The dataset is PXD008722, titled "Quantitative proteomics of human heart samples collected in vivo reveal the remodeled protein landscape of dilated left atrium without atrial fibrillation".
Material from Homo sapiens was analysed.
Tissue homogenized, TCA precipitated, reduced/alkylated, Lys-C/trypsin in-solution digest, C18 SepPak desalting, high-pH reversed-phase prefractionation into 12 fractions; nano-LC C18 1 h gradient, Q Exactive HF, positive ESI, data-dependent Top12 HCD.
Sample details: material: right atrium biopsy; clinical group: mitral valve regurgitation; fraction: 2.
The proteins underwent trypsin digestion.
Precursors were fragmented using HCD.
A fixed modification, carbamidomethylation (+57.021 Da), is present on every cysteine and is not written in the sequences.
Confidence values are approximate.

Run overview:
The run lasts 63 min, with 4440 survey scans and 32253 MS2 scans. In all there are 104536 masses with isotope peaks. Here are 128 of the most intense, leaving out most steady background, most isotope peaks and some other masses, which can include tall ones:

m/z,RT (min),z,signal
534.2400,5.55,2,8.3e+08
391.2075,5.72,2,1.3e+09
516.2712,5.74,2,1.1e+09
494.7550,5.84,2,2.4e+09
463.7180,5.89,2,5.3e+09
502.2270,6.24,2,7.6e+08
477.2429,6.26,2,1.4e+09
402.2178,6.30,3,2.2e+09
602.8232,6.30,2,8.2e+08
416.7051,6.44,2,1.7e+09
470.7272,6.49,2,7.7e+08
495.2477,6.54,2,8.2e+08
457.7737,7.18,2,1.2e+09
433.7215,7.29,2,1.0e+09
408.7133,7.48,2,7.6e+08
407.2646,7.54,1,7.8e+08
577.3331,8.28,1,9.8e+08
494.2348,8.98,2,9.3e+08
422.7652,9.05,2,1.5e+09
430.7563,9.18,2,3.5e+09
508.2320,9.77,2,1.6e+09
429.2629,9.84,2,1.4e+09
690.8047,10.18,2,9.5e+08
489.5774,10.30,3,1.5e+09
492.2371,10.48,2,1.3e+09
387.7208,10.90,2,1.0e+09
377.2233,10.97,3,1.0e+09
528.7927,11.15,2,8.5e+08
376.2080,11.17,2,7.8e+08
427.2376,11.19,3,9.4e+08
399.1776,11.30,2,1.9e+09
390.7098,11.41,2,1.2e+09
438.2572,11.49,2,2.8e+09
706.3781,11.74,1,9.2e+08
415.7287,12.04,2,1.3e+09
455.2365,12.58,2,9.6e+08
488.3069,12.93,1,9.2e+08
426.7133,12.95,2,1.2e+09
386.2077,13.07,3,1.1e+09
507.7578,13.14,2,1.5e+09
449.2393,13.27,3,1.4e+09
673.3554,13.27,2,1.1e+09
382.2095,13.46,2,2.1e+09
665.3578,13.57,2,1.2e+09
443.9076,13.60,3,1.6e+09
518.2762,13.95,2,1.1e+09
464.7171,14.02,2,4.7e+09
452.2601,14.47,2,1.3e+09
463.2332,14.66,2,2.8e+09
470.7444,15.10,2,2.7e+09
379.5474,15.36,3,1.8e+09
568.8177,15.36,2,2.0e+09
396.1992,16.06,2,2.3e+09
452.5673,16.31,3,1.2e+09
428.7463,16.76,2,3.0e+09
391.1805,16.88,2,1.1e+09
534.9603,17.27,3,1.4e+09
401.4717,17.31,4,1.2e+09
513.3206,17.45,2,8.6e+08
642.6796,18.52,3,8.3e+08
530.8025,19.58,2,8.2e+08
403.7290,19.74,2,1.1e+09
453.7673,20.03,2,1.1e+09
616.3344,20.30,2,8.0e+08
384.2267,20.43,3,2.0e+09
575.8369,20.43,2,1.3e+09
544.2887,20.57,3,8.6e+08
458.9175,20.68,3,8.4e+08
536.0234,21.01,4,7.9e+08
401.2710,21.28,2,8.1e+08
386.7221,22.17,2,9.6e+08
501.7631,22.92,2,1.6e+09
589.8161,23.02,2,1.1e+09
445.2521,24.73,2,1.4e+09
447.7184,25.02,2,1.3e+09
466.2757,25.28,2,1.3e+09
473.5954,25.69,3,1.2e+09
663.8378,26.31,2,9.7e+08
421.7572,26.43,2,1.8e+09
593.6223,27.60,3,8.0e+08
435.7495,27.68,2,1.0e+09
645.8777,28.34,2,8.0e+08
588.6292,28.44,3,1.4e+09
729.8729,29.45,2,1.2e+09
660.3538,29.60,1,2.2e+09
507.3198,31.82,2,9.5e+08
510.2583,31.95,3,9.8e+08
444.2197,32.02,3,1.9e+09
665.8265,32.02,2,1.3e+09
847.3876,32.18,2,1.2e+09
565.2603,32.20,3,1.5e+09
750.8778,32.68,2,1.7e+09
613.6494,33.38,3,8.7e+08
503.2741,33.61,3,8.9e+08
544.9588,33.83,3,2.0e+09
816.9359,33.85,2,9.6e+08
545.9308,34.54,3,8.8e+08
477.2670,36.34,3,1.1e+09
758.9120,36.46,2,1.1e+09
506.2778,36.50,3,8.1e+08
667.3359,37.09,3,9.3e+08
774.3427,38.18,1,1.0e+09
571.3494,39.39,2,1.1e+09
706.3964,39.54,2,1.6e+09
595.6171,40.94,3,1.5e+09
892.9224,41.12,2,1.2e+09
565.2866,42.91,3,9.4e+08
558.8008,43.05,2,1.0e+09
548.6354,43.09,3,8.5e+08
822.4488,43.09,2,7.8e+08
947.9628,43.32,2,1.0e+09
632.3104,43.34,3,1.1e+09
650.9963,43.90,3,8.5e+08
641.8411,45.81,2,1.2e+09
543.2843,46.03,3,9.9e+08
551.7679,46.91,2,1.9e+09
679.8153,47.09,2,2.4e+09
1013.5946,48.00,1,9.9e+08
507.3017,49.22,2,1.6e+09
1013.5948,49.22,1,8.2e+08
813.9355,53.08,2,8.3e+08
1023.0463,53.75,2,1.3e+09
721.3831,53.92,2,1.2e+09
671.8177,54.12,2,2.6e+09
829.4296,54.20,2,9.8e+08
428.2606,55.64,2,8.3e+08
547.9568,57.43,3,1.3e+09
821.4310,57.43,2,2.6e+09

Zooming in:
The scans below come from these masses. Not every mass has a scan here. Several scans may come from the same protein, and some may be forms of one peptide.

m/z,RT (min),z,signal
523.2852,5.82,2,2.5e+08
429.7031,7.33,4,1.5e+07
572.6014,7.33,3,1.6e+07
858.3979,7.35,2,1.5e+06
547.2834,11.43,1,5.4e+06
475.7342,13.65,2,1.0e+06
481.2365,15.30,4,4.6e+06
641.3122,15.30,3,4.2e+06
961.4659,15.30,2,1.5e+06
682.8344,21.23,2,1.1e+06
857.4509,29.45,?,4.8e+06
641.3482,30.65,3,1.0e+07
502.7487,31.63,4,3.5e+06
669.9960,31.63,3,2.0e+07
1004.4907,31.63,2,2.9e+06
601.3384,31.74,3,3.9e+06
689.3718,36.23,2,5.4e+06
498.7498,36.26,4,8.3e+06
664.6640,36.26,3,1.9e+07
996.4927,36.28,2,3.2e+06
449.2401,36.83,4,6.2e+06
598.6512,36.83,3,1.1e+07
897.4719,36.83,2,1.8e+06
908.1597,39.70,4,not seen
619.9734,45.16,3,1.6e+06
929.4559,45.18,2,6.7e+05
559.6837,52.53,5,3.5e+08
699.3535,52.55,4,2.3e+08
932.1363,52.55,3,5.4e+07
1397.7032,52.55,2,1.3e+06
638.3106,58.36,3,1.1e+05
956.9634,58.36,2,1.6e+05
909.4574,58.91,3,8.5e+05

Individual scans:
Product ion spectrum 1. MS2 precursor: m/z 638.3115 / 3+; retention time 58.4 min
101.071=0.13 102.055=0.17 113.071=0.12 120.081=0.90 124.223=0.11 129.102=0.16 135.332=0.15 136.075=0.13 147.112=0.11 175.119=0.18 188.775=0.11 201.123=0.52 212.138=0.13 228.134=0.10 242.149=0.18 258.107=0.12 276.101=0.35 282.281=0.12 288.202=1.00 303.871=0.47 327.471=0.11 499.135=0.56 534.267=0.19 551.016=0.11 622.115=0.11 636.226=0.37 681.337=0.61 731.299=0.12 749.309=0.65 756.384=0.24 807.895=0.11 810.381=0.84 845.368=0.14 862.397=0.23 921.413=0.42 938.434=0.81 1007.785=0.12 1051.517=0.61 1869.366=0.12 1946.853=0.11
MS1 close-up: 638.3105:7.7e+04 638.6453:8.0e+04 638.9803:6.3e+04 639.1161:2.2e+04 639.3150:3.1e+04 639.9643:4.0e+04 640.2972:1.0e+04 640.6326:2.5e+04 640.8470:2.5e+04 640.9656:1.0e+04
Likeliest peptide: M[Oxidation]QSSADLIIQEFMDLR
Confidence: 99%
Runners-up: none
From: Dystonin (DST, Q03001)
Interpreted peaks: 101.071 is imm(Q), 102.055 is imm(E), 120.081 is imm(F), 175.119 is y1, 242.149 is internal IQ, 258.107 is internal QE, 276.101 is b2, 288.202 is y2, 534.267 is y4, 636.226 is b6, 681.337 is y5, 731.299 is b7-H2O, 749.309 is b7, 810.381 is y6, 845.368 is b8-NH3, 862.397 is b8, 921.413 is y7-NH3, 938.434 is y7, 1051.517 is y8

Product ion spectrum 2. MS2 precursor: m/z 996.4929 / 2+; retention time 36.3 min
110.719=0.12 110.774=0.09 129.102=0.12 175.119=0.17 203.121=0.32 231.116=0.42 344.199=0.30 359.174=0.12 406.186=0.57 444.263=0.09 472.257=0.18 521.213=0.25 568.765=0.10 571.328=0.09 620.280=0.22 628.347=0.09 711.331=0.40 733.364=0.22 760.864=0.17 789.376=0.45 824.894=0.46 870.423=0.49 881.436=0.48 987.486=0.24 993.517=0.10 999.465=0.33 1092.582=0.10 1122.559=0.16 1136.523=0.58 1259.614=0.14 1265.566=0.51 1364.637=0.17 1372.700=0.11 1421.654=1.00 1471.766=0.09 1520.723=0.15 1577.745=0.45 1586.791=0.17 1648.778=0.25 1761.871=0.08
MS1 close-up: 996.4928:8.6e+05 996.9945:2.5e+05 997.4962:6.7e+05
Likeliest peptide: MVLAGVGVEHEHLVDCAR
Confidence: 99%
Runners-up: none
From: Mitochondrial-processing peptidase subunit alpha (PMPCA, Q10713)
Interpreted peaks: 175.119 is y1, 203.121 is a2, 231.116 is b2, 344.199 is b3, 406.186 is y3, 444.263 is a5, 472.257 is b5, 521.213 is y4, 568.765 is y9++, 571.328 is b6, 620.280 is y5, 628.347 is b7, 711.331 is y12++, 733.364 is y6, 760.864 is y13++, 789.376 is y14++, 824.894 is y15++, 870.423 is y7, 881.436 is y16++, 987.486 is parent-H2O++, 993.517 is b10, 999.465 is y8, 1122.559 is b11, 1136.523 is y9, 1259.614 is b12, 1265.566 is y10, 1364.637 is y11, 1372.700 is b13, 1421.654 is y12, 1471.766 is b14, 1520.723 is y13, 1577.745 is y14, 1586.791 is b15, 1648.778 is y15, 1761.871 is y16

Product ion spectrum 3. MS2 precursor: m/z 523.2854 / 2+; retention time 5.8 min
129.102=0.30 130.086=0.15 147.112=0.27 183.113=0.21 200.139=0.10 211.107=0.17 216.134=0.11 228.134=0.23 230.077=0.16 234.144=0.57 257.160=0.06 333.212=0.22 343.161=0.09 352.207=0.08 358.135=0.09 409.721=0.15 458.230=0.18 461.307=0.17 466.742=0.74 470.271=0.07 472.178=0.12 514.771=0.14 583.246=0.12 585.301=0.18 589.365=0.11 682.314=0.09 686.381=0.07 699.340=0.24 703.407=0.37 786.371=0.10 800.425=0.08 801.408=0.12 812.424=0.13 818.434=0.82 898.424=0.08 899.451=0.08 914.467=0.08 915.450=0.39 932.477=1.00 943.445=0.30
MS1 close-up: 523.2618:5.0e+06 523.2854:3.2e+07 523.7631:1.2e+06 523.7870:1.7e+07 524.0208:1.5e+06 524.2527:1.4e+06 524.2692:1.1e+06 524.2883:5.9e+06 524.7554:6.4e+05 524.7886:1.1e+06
Likeliest peptide: INDNQKVSK
Confidence: 99%
Runners-up: none
From: Troponin T, cardiac muscle (TNNT2, P45379)
Interpreted peaks: 129.102 is y1-H2O, 130.086 is y1-NH3, 147.112 is y1, 200.139 is a2, 211.107 is b2-NH3, 216.134 is y2-H2O, 228.134 is b2, 230.077 is internal ND, 234.144 is y2, 257.160 is internal QK, 333.212 is y3, 343.161 is b3, 352.207 is y6++, 358.135 is internal DNQ, 409.721 is y7++, 458.230 is y8-NH3++, 461.307 is y4, 466.742 is y8++, 470.271 is internal NQKV, 472.178 is internal NDNQ, 514.771 is parent-NH3++, 589.365 is y5, 686.381 is y6-NH3, 703.407 is y6, 800.425 is y7-H2O, 801.408 is y7-NH3, 812.424 is b7, 818.434 is y7, 899.451 is b8, 914.467 is y8-H2O, 915.450 is y8-NH3, 932.477 is y8

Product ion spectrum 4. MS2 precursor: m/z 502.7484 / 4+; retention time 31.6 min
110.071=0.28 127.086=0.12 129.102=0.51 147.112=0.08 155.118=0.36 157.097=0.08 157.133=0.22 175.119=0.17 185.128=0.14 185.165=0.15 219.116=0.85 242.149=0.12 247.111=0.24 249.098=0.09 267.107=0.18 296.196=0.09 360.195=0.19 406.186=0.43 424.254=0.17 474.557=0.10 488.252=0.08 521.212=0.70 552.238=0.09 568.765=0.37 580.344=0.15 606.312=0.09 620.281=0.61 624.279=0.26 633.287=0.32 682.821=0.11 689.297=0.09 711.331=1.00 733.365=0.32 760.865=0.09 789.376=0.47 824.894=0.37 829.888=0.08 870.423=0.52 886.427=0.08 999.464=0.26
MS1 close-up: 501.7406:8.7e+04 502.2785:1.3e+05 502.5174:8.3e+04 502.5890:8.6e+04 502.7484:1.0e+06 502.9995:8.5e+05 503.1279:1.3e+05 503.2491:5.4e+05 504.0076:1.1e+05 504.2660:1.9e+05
Relative to scan 2, the neutral mass is about 15.99 Da heavier. The peaks in common include scan 2's y6, y7, y8, y9++, y12++, y13++, y14++ and y15++. Moved by the same mass: scan 2's b2 to 247.111, b3 to 360.195, b5 to 488.252.
Likeliest peptide: M[Oxidation]VLAGVGVEHEHLVDCAR
Confidence: 99%
Runners-up: none
From: Mitochondrial-processing peptidase subunit alpha (PMPCA, Q10713)
Interpreted peaks: 110.071 is imm(H), 129.102 is internal GV-CO, 157.097 is internal GV, 157.133 is internal LA-CO, 175.119 is y1, 185.128 is internal LA, 219.116 is a2, 242.149 is internal LAG, 247.111 is b2, 249.098 is internal EH-H2O, 267.107 is internal EH, 296.196 is b3-CH4SO, 360.195 is b3, 406.186 is y3, 424.254 is b5-CH4SO, 474.557 is y12+++, 488.252 is b5, 521.212 is y4, 568.765 is y9++, 580.344 is b7-CH4SO, 620.281 is y5, 624.279 is y10-H2O++, 633.287 is y10++, 682.821 is y11++, 711.331 is y12++, 733.365 is y6, 760.865 is y13++, 789.376 is y14++, 824.894 is y15++, 870.423 is y7, 999.464 is y8

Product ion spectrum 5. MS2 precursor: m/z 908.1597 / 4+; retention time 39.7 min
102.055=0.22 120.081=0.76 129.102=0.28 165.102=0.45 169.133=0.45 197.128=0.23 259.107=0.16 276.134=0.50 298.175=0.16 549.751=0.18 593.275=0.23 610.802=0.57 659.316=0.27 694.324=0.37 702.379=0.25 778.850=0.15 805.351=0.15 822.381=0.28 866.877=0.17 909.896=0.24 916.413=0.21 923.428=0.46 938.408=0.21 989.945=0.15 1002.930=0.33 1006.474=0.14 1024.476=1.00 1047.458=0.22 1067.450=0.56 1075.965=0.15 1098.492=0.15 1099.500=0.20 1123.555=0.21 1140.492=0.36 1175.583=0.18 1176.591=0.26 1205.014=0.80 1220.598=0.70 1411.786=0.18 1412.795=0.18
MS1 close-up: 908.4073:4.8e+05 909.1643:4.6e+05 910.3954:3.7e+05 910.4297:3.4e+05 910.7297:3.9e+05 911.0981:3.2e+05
Likeliest peptide: FQPSTVHDYRQEEDVFDGEEPVTTQTSEETK isolated at M+1
Confidence: 90%
Runners-up: none
From: Dystonin (DST, Q03001)
Interpreted peaks: 102.055 is imm(E), 120.081 is imm(F), 129.102 is y1-H2O, 169.133 is internal PV-CO, 197.128 is internal PV, 259.107 is b2-NH3, 276.134 is b2, 298.175 is internal PVT, 593.275 is y5, 610.802 is y11++, 694.324 is y6, 805.351 is y7-NH3, 822.381 is y7, 866.877 is b14++, 916.413 is b15++, 923.428 is y8, 989.945 is b16++, 1006.474 is y9-H2O, 1024.476 is y9, 1047.458 is b17++, 1067.450 is b18-NH3++, 1075.965 is b18++, 1140.492 is b19++, 1205.014 is b20++, 1220.598 is y11

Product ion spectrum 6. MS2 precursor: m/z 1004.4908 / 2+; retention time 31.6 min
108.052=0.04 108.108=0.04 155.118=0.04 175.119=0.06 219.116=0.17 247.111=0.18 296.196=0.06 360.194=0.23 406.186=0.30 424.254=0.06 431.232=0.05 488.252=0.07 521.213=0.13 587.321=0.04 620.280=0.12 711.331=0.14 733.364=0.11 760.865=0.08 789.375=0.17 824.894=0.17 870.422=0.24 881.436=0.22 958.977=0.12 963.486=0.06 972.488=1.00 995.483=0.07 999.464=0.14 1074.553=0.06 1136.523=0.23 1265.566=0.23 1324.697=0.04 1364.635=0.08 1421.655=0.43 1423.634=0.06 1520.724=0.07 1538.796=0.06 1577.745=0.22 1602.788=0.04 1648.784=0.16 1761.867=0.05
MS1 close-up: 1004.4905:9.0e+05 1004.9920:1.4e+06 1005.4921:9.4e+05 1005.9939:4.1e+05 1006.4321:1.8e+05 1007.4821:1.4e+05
The same neutral mass as scan 4, at another charge and at about the same time. Shared peaks include scan 4's y5, y6, y7, y8, y12++, y13++, y14++ and y15++.
Likeliest peptide: M[Oxidation]VLAGVGVEHEHLVDCAR
Confidence: 99%
Runners-up: none
From: Mitochondrial-processing peptidase subunit alpha (PMPCA, Q10713)
Interpreted peaks: 175.119 is y1, 219.116 is a2, 247.111 is b2, 296.196 is b3-CH4SO, 360.194 is b3, 406.186 is y3, 424.254 is b5-CH4SO, 431.232 is b4, 488.252 is b5, 521.213 is y4, 587.321 is b6, 620.280 is y5, 711.331 is y12++, 733.364 is y6, 760.865 is y13++, 789.375 is y14++, 824.894 is y15++, 870.422 is y7, 881.436 is y16++, 972.488 is parent-CH4SO++, 995.483 is parent-H2O++, 999.464 is y8, 1074.553 is b11-CH4SO, 1136.523 is y9, 1265.566 is y10, 1324.697 is b13-CH4SO, 1364.635 is y11, 1421.655 is y12, 1520.724 is y13, 1538.796 is b15-CH4SO, 1577.745 is y14, 1602.788 is b15, 1648.784 is y15, 1761.867 is y16

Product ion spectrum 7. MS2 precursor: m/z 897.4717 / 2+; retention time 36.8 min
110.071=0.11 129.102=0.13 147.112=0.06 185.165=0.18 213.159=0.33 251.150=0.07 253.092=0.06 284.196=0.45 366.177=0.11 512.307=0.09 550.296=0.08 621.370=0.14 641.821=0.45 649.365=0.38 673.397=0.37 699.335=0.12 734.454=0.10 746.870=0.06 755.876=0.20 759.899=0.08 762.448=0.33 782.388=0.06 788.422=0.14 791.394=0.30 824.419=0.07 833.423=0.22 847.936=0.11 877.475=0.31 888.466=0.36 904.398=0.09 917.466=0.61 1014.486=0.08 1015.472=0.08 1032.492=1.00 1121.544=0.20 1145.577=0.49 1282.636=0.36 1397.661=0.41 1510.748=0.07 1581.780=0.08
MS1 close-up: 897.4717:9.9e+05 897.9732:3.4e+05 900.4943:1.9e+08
Likeliest peptide: VLAIDHLN[Deamidated]EDQLREK
Confidence: 99%
Runners-up: none
From: Troponin T, cardiac muscle (TNNT2, P45379)
Interpreted peaks: 110.071 is imm(H), 129.102 is y1-H2O, 147.112 is y1, 185.165 is a2, 213.159 is b2, 251.150 is internal HL, 253.092 is internal DH, 284.196 is b3, 366.177 is internal IDH, 512.307 is b5, 621.370 is a6, 641.821 is y10++, 649.365 is b6, 673.397 is y5, 699.335 is y11++, 734.454 is a7, 746.870 is y12-H2O++, 755.876 is y12++, 759.899 is b13++, 762.448 is b7, 782.388 is y13-H2O++, 788.422 is y6, 791.394 is y13++, 824.419 is b14++, 847.936 is y14++, 877.475 is b8, 888.466 is parent-H2O++, 917.466 is y7, 1014.486 is y8-H2O, 1015.472 is y8-NH3, 1032.492 is y8, 1121.544 is b10, 1145.577 is y9, 1282.636 is y10, 1397.661 is y11, 1510.748 is y12, 1581.780 is y13

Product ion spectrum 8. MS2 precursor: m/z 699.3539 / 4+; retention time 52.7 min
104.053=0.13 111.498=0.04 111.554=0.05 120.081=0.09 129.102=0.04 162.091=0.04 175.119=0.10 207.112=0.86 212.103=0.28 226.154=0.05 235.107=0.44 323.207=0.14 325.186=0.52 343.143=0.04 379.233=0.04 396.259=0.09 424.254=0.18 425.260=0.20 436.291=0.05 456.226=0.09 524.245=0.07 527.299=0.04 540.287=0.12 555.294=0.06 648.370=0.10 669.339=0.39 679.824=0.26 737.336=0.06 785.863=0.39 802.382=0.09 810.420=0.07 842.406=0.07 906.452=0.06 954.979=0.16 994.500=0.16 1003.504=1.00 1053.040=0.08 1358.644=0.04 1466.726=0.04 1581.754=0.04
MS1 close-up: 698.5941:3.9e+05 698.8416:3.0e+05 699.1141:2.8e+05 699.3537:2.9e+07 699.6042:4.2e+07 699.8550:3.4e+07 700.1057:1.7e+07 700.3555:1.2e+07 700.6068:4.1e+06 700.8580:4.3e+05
Likeliest peptide: SFMPNLVPPKIPDGERVDFDDIHR
Confidence: 99%
Runners-up: none
From: Troponin T, cardiac muscle (TNNT2, P45379)
Interpreted peaks: 104.053 is imm(M), 120.081 is imm(F), 175.119 is y1, 207.112 is a2, 212.103 is internal PN, 226.154 is internal PK, 235.107 is b2, 323.207 is internal PPK, 325.186 is internal PNL, 343.143 is internal MPN, 424.254 is internal PNLV, 425.260 is y3, 436.291 is internal PPKI, 456.226 is internal MPNL, 524.245 is y13+++, 540.287 is y4, 648.370 is internal PPKIPD, 669.339 is y17+++, 679.824 is y11++, 737.336 is y12++, 785.863 is y13++, 802.382 is y6, 810.420 is y21+++, 842.406 is y14++, 906.452 is y15++, 954.979 is y16++, 994.500 is y17-H2O++, 1003.504 is y17++, 1053.040 is y18++, 1358.644 is y11

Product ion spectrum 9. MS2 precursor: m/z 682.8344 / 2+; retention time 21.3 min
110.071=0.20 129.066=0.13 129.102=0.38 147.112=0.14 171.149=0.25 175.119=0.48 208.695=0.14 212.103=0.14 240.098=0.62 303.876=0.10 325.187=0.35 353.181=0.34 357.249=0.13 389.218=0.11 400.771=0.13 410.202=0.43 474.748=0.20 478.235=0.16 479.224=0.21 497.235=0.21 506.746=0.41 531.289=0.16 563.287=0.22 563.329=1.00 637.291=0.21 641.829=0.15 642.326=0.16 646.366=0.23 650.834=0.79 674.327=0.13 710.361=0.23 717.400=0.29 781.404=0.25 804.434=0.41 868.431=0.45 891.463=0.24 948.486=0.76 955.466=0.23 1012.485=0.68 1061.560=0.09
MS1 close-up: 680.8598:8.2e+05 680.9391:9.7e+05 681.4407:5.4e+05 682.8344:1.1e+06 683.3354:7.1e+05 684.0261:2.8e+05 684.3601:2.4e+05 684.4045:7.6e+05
Likeliest peptide: [Gln->pyro-Glu]-QQIGSSAM[Oxidation]PYKR
Confidence: 99%
Runners-up: none
From: Adenylosuccinate lyase (ADSL, P30566)
Interpreted peaks: 175.119 is y1, 212.103 is a2, 240.098 is b2, 325.187 is a3, 353.181 is b3, 389.218 is internal PYK, 410.202 is b4, 474.748 is y9-CH4SO++, 478.235 is y8++, 479.224 is b5-H2O, 497.235 is b5, 506.746 is y9++, 531.289 is y10-CH4SO++, 563.287 is y10++, 563.329 is y4, 637.291 is b7-H2O, 646.366 is y5-CH4SO, 650.834 is parent-CH4SO++, 674.327 is parent-NH3++, 710.361 is y5, 717.400 is y6-CH4SO, 781.404 is y6, 804.434 is y7-CH4SO, 868.431 is y7, 891.463 is y8-CH4SO, 948.486 is y9-CH4SO, 955.466 is y8, 1012.485 is y9

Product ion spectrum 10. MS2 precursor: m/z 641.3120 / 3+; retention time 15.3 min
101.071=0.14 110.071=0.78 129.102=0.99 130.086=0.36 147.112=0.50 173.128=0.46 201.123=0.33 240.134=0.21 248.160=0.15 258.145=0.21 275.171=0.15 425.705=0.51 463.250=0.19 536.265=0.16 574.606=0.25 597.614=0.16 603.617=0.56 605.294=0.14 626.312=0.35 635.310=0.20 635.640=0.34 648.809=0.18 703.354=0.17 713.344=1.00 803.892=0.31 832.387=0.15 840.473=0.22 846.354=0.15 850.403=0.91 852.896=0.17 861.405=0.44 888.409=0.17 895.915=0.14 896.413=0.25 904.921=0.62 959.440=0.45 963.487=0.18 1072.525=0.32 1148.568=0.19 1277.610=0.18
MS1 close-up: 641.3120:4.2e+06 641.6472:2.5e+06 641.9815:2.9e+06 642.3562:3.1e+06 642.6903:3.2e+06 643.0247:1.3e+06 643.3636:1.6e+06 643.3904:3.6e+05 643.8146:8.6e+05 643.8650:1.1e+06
Likeliest peptide: LSDSNKENALHSYSTQK
Confidence: 99%
Runners-up: none
From: TRIO and F-actin-binding protein (TRIOBP, Q9H2D6)
Interpreted peaks: 101.071 is imm(Q), 110.071 is imm(H), 129.102 is y1-H2O, 130.086 is y1-NH3, 147.112 is y1, 173.128 is a2, 201.123 is b2, 258.145 is y2-NH3, 275.171 is y2, 425.705 is y7++, 463.250 is y4, 536.265 is y14+++, 574.606 is y15+++, 603.617 is y16+++, 605.294 is b11++, 626.312 is y5, 635.310 is parent-H2O+++, 635.640 is parent-NH3+++, 648.809 is b12++, 703.354 is y12++, 713.344 is y6, 803.892 is y14++, 832.387 is y7-H2O, 850.403 is y7, 852.896 is y15-NH3++, 861.405 is y15++, 888.409 is b8, 895.915 is y16-H2O++, 896.413 is y16-NH3++, 904.921 is y16++, 959.440 is b9, 963.487 is y8, 1072.525 is b10, 1148.568 is y10, 1277.610 is y11

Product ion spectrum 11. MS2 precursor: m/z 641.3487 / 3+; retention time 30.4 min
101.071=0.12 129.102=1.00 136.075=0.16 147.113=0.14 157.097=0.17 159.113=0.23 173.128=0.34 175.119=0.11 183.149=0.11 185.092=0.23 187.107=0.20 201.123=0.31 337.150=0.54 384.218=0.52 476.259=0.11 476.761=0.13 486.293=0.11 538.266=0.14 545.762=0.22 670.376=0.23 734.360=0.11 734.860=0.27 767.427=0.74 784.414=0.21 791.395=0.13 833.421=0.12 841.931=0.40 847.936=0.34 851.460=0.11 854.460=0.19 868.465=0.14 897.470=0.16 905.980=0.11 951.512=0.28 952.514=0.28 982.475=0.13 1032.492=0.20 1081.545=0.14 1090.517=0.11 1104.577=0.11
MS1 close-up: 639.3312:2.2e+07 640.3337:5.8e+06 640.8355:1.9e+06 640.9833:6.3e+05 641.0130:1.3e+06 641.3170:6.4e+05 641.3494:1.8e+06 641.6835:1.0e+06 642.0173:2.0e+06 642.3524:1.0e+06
Likeliest peptide: KVLAIDHLN[Deamidated]EDQLREK
Confidence: 40%
Runners-up: KVLAIDHLNEDQ[Deamidated]LREK (40%)
The peaks do not settle the modification site.
From: Troponin T, cardiac muscle (TNNT2, P45379)
Interpreted peaks, assuming the first: 101.071 is imm(Q), 129.102 is y1-H2O, 147.113 is y1, 791.395 is y13++, 847.936 is y14++, 897.470 is y15++, 1032.492 is y8
Probably mixed in: VSPSKSPSLSPSPPSPLEK/3 at m/z 641.01, with 187.107 is b2, 486.293 is y4, 670.376 is y6, 767.427 is y7, 854.460 is y8, 951.512 is y9

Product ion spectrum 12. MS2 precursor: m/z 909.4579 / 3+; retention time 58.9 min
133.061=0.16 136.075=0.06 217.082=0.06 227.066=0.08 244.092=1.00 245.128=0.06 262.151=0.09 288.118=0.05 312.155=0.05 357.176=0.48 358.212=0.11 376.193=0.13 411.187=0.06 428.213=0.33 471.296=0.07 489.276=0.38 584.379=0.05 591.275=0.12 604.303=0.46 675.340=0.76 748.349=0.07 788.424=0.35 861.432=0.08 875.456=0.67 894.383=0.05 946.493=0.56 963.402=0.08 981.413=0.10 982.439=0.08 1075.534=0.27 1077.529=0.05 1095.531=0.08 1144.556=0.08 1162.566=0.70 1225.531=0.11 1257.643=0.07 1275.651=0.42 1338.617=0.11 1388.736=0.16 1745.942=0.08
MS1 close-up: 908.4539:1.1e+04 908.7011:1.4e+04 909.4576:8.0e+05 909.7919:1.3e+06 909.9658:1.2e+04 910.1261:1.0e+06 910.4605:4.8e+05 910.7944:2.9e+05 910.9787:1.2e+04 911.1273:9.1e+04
Likeliest peptide: DQIAYSDTSPFLILSEASLADLNSR
Confidence: 99%
Runners-up: none
From: Mitochondrial amidoxime-reducing component 1 (MTARC1, Q5VT66)
Interpreted peaks: 136.075 is imm(Y), 217.082 is internal DT, 227.066 is b2-NH3, 244.092 is b2, 245.128 is internal PF, 262.151 is y2, 288.118 is internal SEA, 357.176 is b3, 358.212 is internal PFL, 376.193 is y3, 411.187 is b4-NH3, 428.213 is b4, 471.296 is internal PFLI, 489.276 is y4, 584.379 is internal PFLIL, 591.275 is b5, 604.303 is y5, 675.340 is y6, 788.424 is y7, 875.456 is y8, 894.383 is b8, 946.493 is y9, 963.402 is b9-H2O, 981.413 is b9, 1075.534 is y10, 1144.556 is y11-H2O, 1162.566 is y11, 1225.531 is b11, 1257.643 is y12-H2O, 1275.651 is y12, 1338.617 is b12, 1388.736 is y13, 1745.942 is y16

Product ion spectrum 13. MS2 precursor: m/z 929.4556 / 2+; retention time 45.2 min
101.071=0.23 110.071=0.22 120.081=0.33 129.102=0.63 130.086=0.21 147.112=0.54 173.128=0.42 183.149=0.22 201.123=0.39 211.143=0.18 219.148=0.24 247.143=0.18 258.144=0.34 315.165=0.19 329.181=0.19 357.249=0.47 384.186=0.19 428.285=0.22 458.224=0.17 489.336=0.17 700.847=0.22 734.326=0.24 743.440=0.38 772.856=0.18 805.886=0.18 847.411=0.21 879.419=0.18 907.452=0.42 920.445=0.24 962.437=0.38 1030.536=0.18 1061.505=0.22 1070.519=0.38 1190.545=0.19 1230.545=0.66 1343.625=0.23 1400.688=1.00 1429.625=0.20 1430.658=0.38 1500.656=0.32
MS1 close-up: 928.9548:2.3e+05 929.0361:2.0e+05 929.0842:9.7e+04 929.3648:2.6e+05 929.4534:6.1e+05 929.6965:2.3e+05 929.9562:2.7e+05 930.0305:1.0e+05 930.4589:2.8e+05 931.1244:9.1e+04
Likeliest peptide: ISLNSLCYGDMDKTIK
Confidence: 99%
Runners-up: none
From: Copine-3 (CPNE3, O75131)
Interpreted peaks: 129.102 is y1-H2O, 130.086 is y1-NH3, 147.112 is y1, 173.128 is a2, 201.123 is b2, 315.165 is internal SLN, 489.336 is y4, 772.856 is y13++, 907.452 is y8, 920.445 is parent-H2O++, 1070.519 is y9, 1230.545 is y10, 1343.625 is y11, 1430.658 is y12

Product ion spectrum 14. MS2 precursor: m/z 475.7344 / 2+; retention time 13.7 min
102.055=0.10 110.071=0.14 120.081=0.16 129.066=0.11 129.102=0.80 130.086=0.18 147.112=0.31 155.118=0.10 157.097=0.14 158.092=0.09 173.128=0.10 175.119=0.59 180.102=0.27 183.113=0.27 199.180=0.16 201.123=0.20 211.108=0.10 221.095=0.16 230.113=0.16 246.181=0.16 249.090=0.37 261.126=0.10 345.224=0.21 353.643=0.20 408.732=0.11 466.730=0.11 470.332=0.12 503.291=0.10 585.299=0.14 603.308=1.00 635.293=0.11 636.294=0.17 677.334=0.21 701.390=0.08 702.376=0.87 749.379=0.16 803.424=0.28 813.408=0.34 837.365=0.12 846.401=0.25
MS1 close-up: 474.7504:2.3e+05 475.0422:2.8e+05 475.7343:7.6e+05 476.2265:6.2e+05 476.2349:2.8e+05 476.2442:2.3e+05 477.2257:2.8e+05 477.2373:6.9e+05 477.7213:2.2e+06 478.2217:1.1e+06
Likeliest peptide: M[Oxidation]TVEEAVR
Confidence: 99%
Runners-up: none
From: Dystonin (DST, Q03001)
Interpreted peaks: 102.055 is imm(E), 158.092 is y1-NH3, 173.128 is internal TV-CO, 175.119 is y1, 183.113 is internal TV-H2O, 201.123 is internal TV, 221.095 is a2, 249.090 is b2, 345.224 is y3, 466.730 is parent-H2O++, 585.299 is y5-H2O, 603.308 is y5, 702.376 is y6, 803.424 is y7

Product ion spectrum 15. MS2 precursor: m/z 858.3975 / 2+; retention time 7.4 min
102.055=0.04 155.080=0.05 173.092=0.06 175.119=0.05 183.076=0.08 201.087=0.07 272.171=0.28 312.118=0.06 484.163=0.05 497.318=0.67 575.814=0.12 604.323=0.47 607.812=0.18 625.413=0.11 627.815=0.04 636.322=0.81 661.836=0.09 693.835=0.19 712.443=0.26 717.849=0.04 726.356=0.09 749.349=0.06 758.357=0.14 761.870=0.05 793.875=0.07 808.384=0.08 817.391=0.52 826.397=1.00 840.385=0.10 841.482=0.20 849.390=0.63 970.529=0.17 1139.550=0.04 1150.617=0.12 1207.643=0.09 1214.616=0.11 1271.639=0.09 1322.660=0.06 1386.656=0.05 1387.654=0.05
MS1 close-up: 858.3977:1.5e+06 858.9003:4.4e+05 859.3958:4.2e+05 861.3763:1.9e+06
Likeliest peptide: EAEDGPM[Oxidation]EESKPKPR
Confidence: 99%
Runners-up: none
From: Troponin T, cardiac muscle (TNNT2, P45379)
Interpreted peaks: 102.055 is a1, 155.080 is internal GP, 173.092 is a2, 175.119 is y1, 183.076 is b2-H2O, 201.087 is b2, 272.171 is y2, 312.118 is b3-H2O, 484.163 is b5-H2O, 497.318 is y4, 575.814 is y10-CH4SO++, 604.323 is y11-CH4SO++, 607.812 is y10++, 625.413 is y5, 627.815 is y11-NH3++, 636.322 is y11++, 661.836 is y12-CH4SO++, 693.835 is y12++, 712.443 is y6, 726.356 is y13-CH4SO++, 749.349 is y13-H2O++, 758.357 is y13++, 793.875 is y14++, 826.397 is parent-CH4SO++, 841.482 is y7, 849.390 is parent-H2O++, 970.529 is y8, 1150.617 is y10-CH4SO, 1207.643 is y11-CH4SO, 1214.616 is y10, 1271.639 is y11, 1322.660 is y12-CH4SO, 1386.656 is y12, 1387.654 is y12 isotope

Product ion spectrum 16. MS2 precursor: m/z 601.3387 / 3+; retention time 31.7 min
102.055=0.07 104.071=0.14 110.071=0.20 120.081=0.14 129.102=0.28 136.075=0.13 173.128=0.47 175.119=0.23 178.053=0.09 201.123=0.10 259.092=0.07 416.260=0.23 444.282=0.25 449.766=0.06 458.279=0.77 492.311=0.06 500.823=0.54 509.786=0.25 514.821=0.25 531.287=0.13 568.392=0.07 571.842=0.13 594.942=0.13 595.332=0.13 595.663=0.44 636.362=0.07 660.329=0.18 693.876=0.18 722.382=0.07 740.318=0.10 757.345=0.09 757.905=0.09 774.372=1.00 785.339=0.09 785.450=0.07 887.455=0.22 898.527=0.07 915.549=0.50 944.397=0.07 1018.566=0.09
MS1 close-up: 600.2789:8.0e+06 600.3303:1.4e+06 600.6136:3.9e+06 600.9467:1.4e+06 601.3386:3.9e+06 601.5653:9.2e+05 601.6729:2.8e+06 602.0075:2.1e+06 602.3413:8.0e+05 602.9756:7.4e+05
Likeliest peptide: RKVLAID[Dehydrated]HLNEDQLR
Confidence: 85%
Runners-up: none
From: Troponin T, cardiac muscle (TNNT2, P45379)
Interpreted peaks: 102.055 is imm(E), 110.071 is imm(H), 175.119 is y1, 416.260 is y3, 449.766 is b8-NH3++, 458.279 is b8++, 514.821 is b9++, 531.287 is y4, 568.392 is b5, 571.842 is b10++, 595.332 is parent-H2O+++, 595.663 is parent-NH3+++, 636.362 is b11++, 660.329 is y5, 693.876 is b12++, 757.345 is y6-NH3, 757.905 is b13++, 774.372 is y6, 887.455 is y7, 898.527 is b8-NH3, 915.549 is b8

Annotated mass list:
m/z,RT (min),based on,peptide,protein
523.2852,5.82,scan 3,INDNQKVSK,TNNT2
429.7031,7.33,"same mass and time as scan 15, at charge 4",EAEDGPM[Oxidation]EESKPKPR,TNNT2
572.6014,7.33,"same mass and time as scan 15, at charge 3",EAEDGPM[Oxidation]EESKPKPR,TNNT2
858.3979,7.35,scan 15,EAEDGPM[Oxidation]EESKPKPR,TNNT2
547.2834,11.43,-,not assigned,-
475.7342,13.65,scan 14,M[Oxidation]TVEEAVR,DST
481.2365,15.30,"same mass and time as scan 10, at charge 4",LSDSNKENALHSYSTQK,TRIOBP
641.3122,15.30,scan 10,LSDSNKENALHSYSTQK,TRIOBP
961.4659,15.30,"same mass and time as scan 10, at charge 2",LSDSNKENALHSYSTQK,TRIOBP
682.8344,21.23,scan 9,[Gln->pyro-Glu]-QQIGSSAM[Oxidation]PYKR,ADSL
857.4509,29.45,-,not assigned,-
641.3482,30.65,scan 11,KVLAIDHLN[Deamidated]EDQLREK (site uncertain),TNNT2
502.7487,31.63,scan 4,M[Oxidation]VLAGVGVEHEHLVDCAR,PMPCA
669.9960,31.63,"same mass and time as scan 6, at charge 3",M[Oxidation]VLAGVGVEHEHLVDCAR,PMPCA
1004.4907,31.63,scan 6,M[Oxidation]VLAGVGVEHEHLVDCAR,PMPCA
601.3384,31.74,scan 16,RKVLAID[Dehydrated]HLNEDQLR,TNNT2
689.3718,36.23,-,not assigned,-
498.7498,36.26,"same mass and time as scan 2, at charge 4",MVLAGVGVEHEHLVDCAR,PMPCA
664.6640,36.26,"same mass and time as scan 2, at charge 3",MVLAGVGVEHEHLVDCAR,PMPCA
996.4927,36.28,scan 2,MVLAGVGVEHEHLVDCAR,PMPCA
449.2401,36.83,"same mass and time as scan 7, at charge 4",VLAIDHLN[Deamidated]EDQLREK,TNNT2
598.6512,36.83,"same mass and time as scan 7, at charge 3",VLAIDHLN[Deamidated]EDQLREK,TNNT2
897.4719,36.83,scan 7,VLAIDHLN[Deamidated]EDQLREK,TNNT2
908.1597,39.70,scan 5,FQPSTVHDYRQEEDVFDGEEPVTTQTSEETK isolated at M+1,DST
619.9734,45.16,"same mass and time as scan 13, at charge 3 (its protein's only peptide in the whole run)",ISLNSLCYGDMDKTIK,CPNE3 (rests on one peptide)
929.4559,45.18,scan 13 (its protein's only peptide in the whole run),ISLNSLCYGDMDKTIK,CPNE3 (rests on one peptide)
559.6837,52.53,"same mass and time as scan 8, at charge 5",SFMPNLVPPKIPDGERVDFDDIHR,TNNT2
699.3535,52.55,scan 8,SFMPNLVPPKIPDGERVDFDDIHR,TNNT2
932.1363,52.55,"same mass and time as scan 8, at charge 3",SFMPNLVPPKIPDGERVDFDDIHR,TNNT2
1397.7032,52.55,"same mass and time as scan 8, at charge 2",SFMPNLVPPKIPDGERVDFDDIHR,TNNT2
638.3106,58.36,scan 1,M[Oxidation]QSSADLIIQEFMDLR,DST
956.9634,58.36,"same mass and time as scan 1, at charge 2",M[Oxidation]QSSADLIIQEFMDLR,DST
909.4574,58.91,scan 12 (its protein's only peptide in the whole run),DQIAYSDTSPFLILSEASLADLNSR,MTARC1 (rests on one peptide)

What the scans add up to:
- Scans 1, 5 and 14: 3 peptides of Dystonin (DST, Q03001). These scans cover residues 1389-1404, 1794-1801 and 1957-1987 of its 7570 residues.
- Scans 3, 7, 8, 11, 15 and 16: 6 peptides of Troponin T, cardiac muscle (TNNT2, P45379). These scans cover residues 64-102, 226-242 and 278-286 of its 298 residues.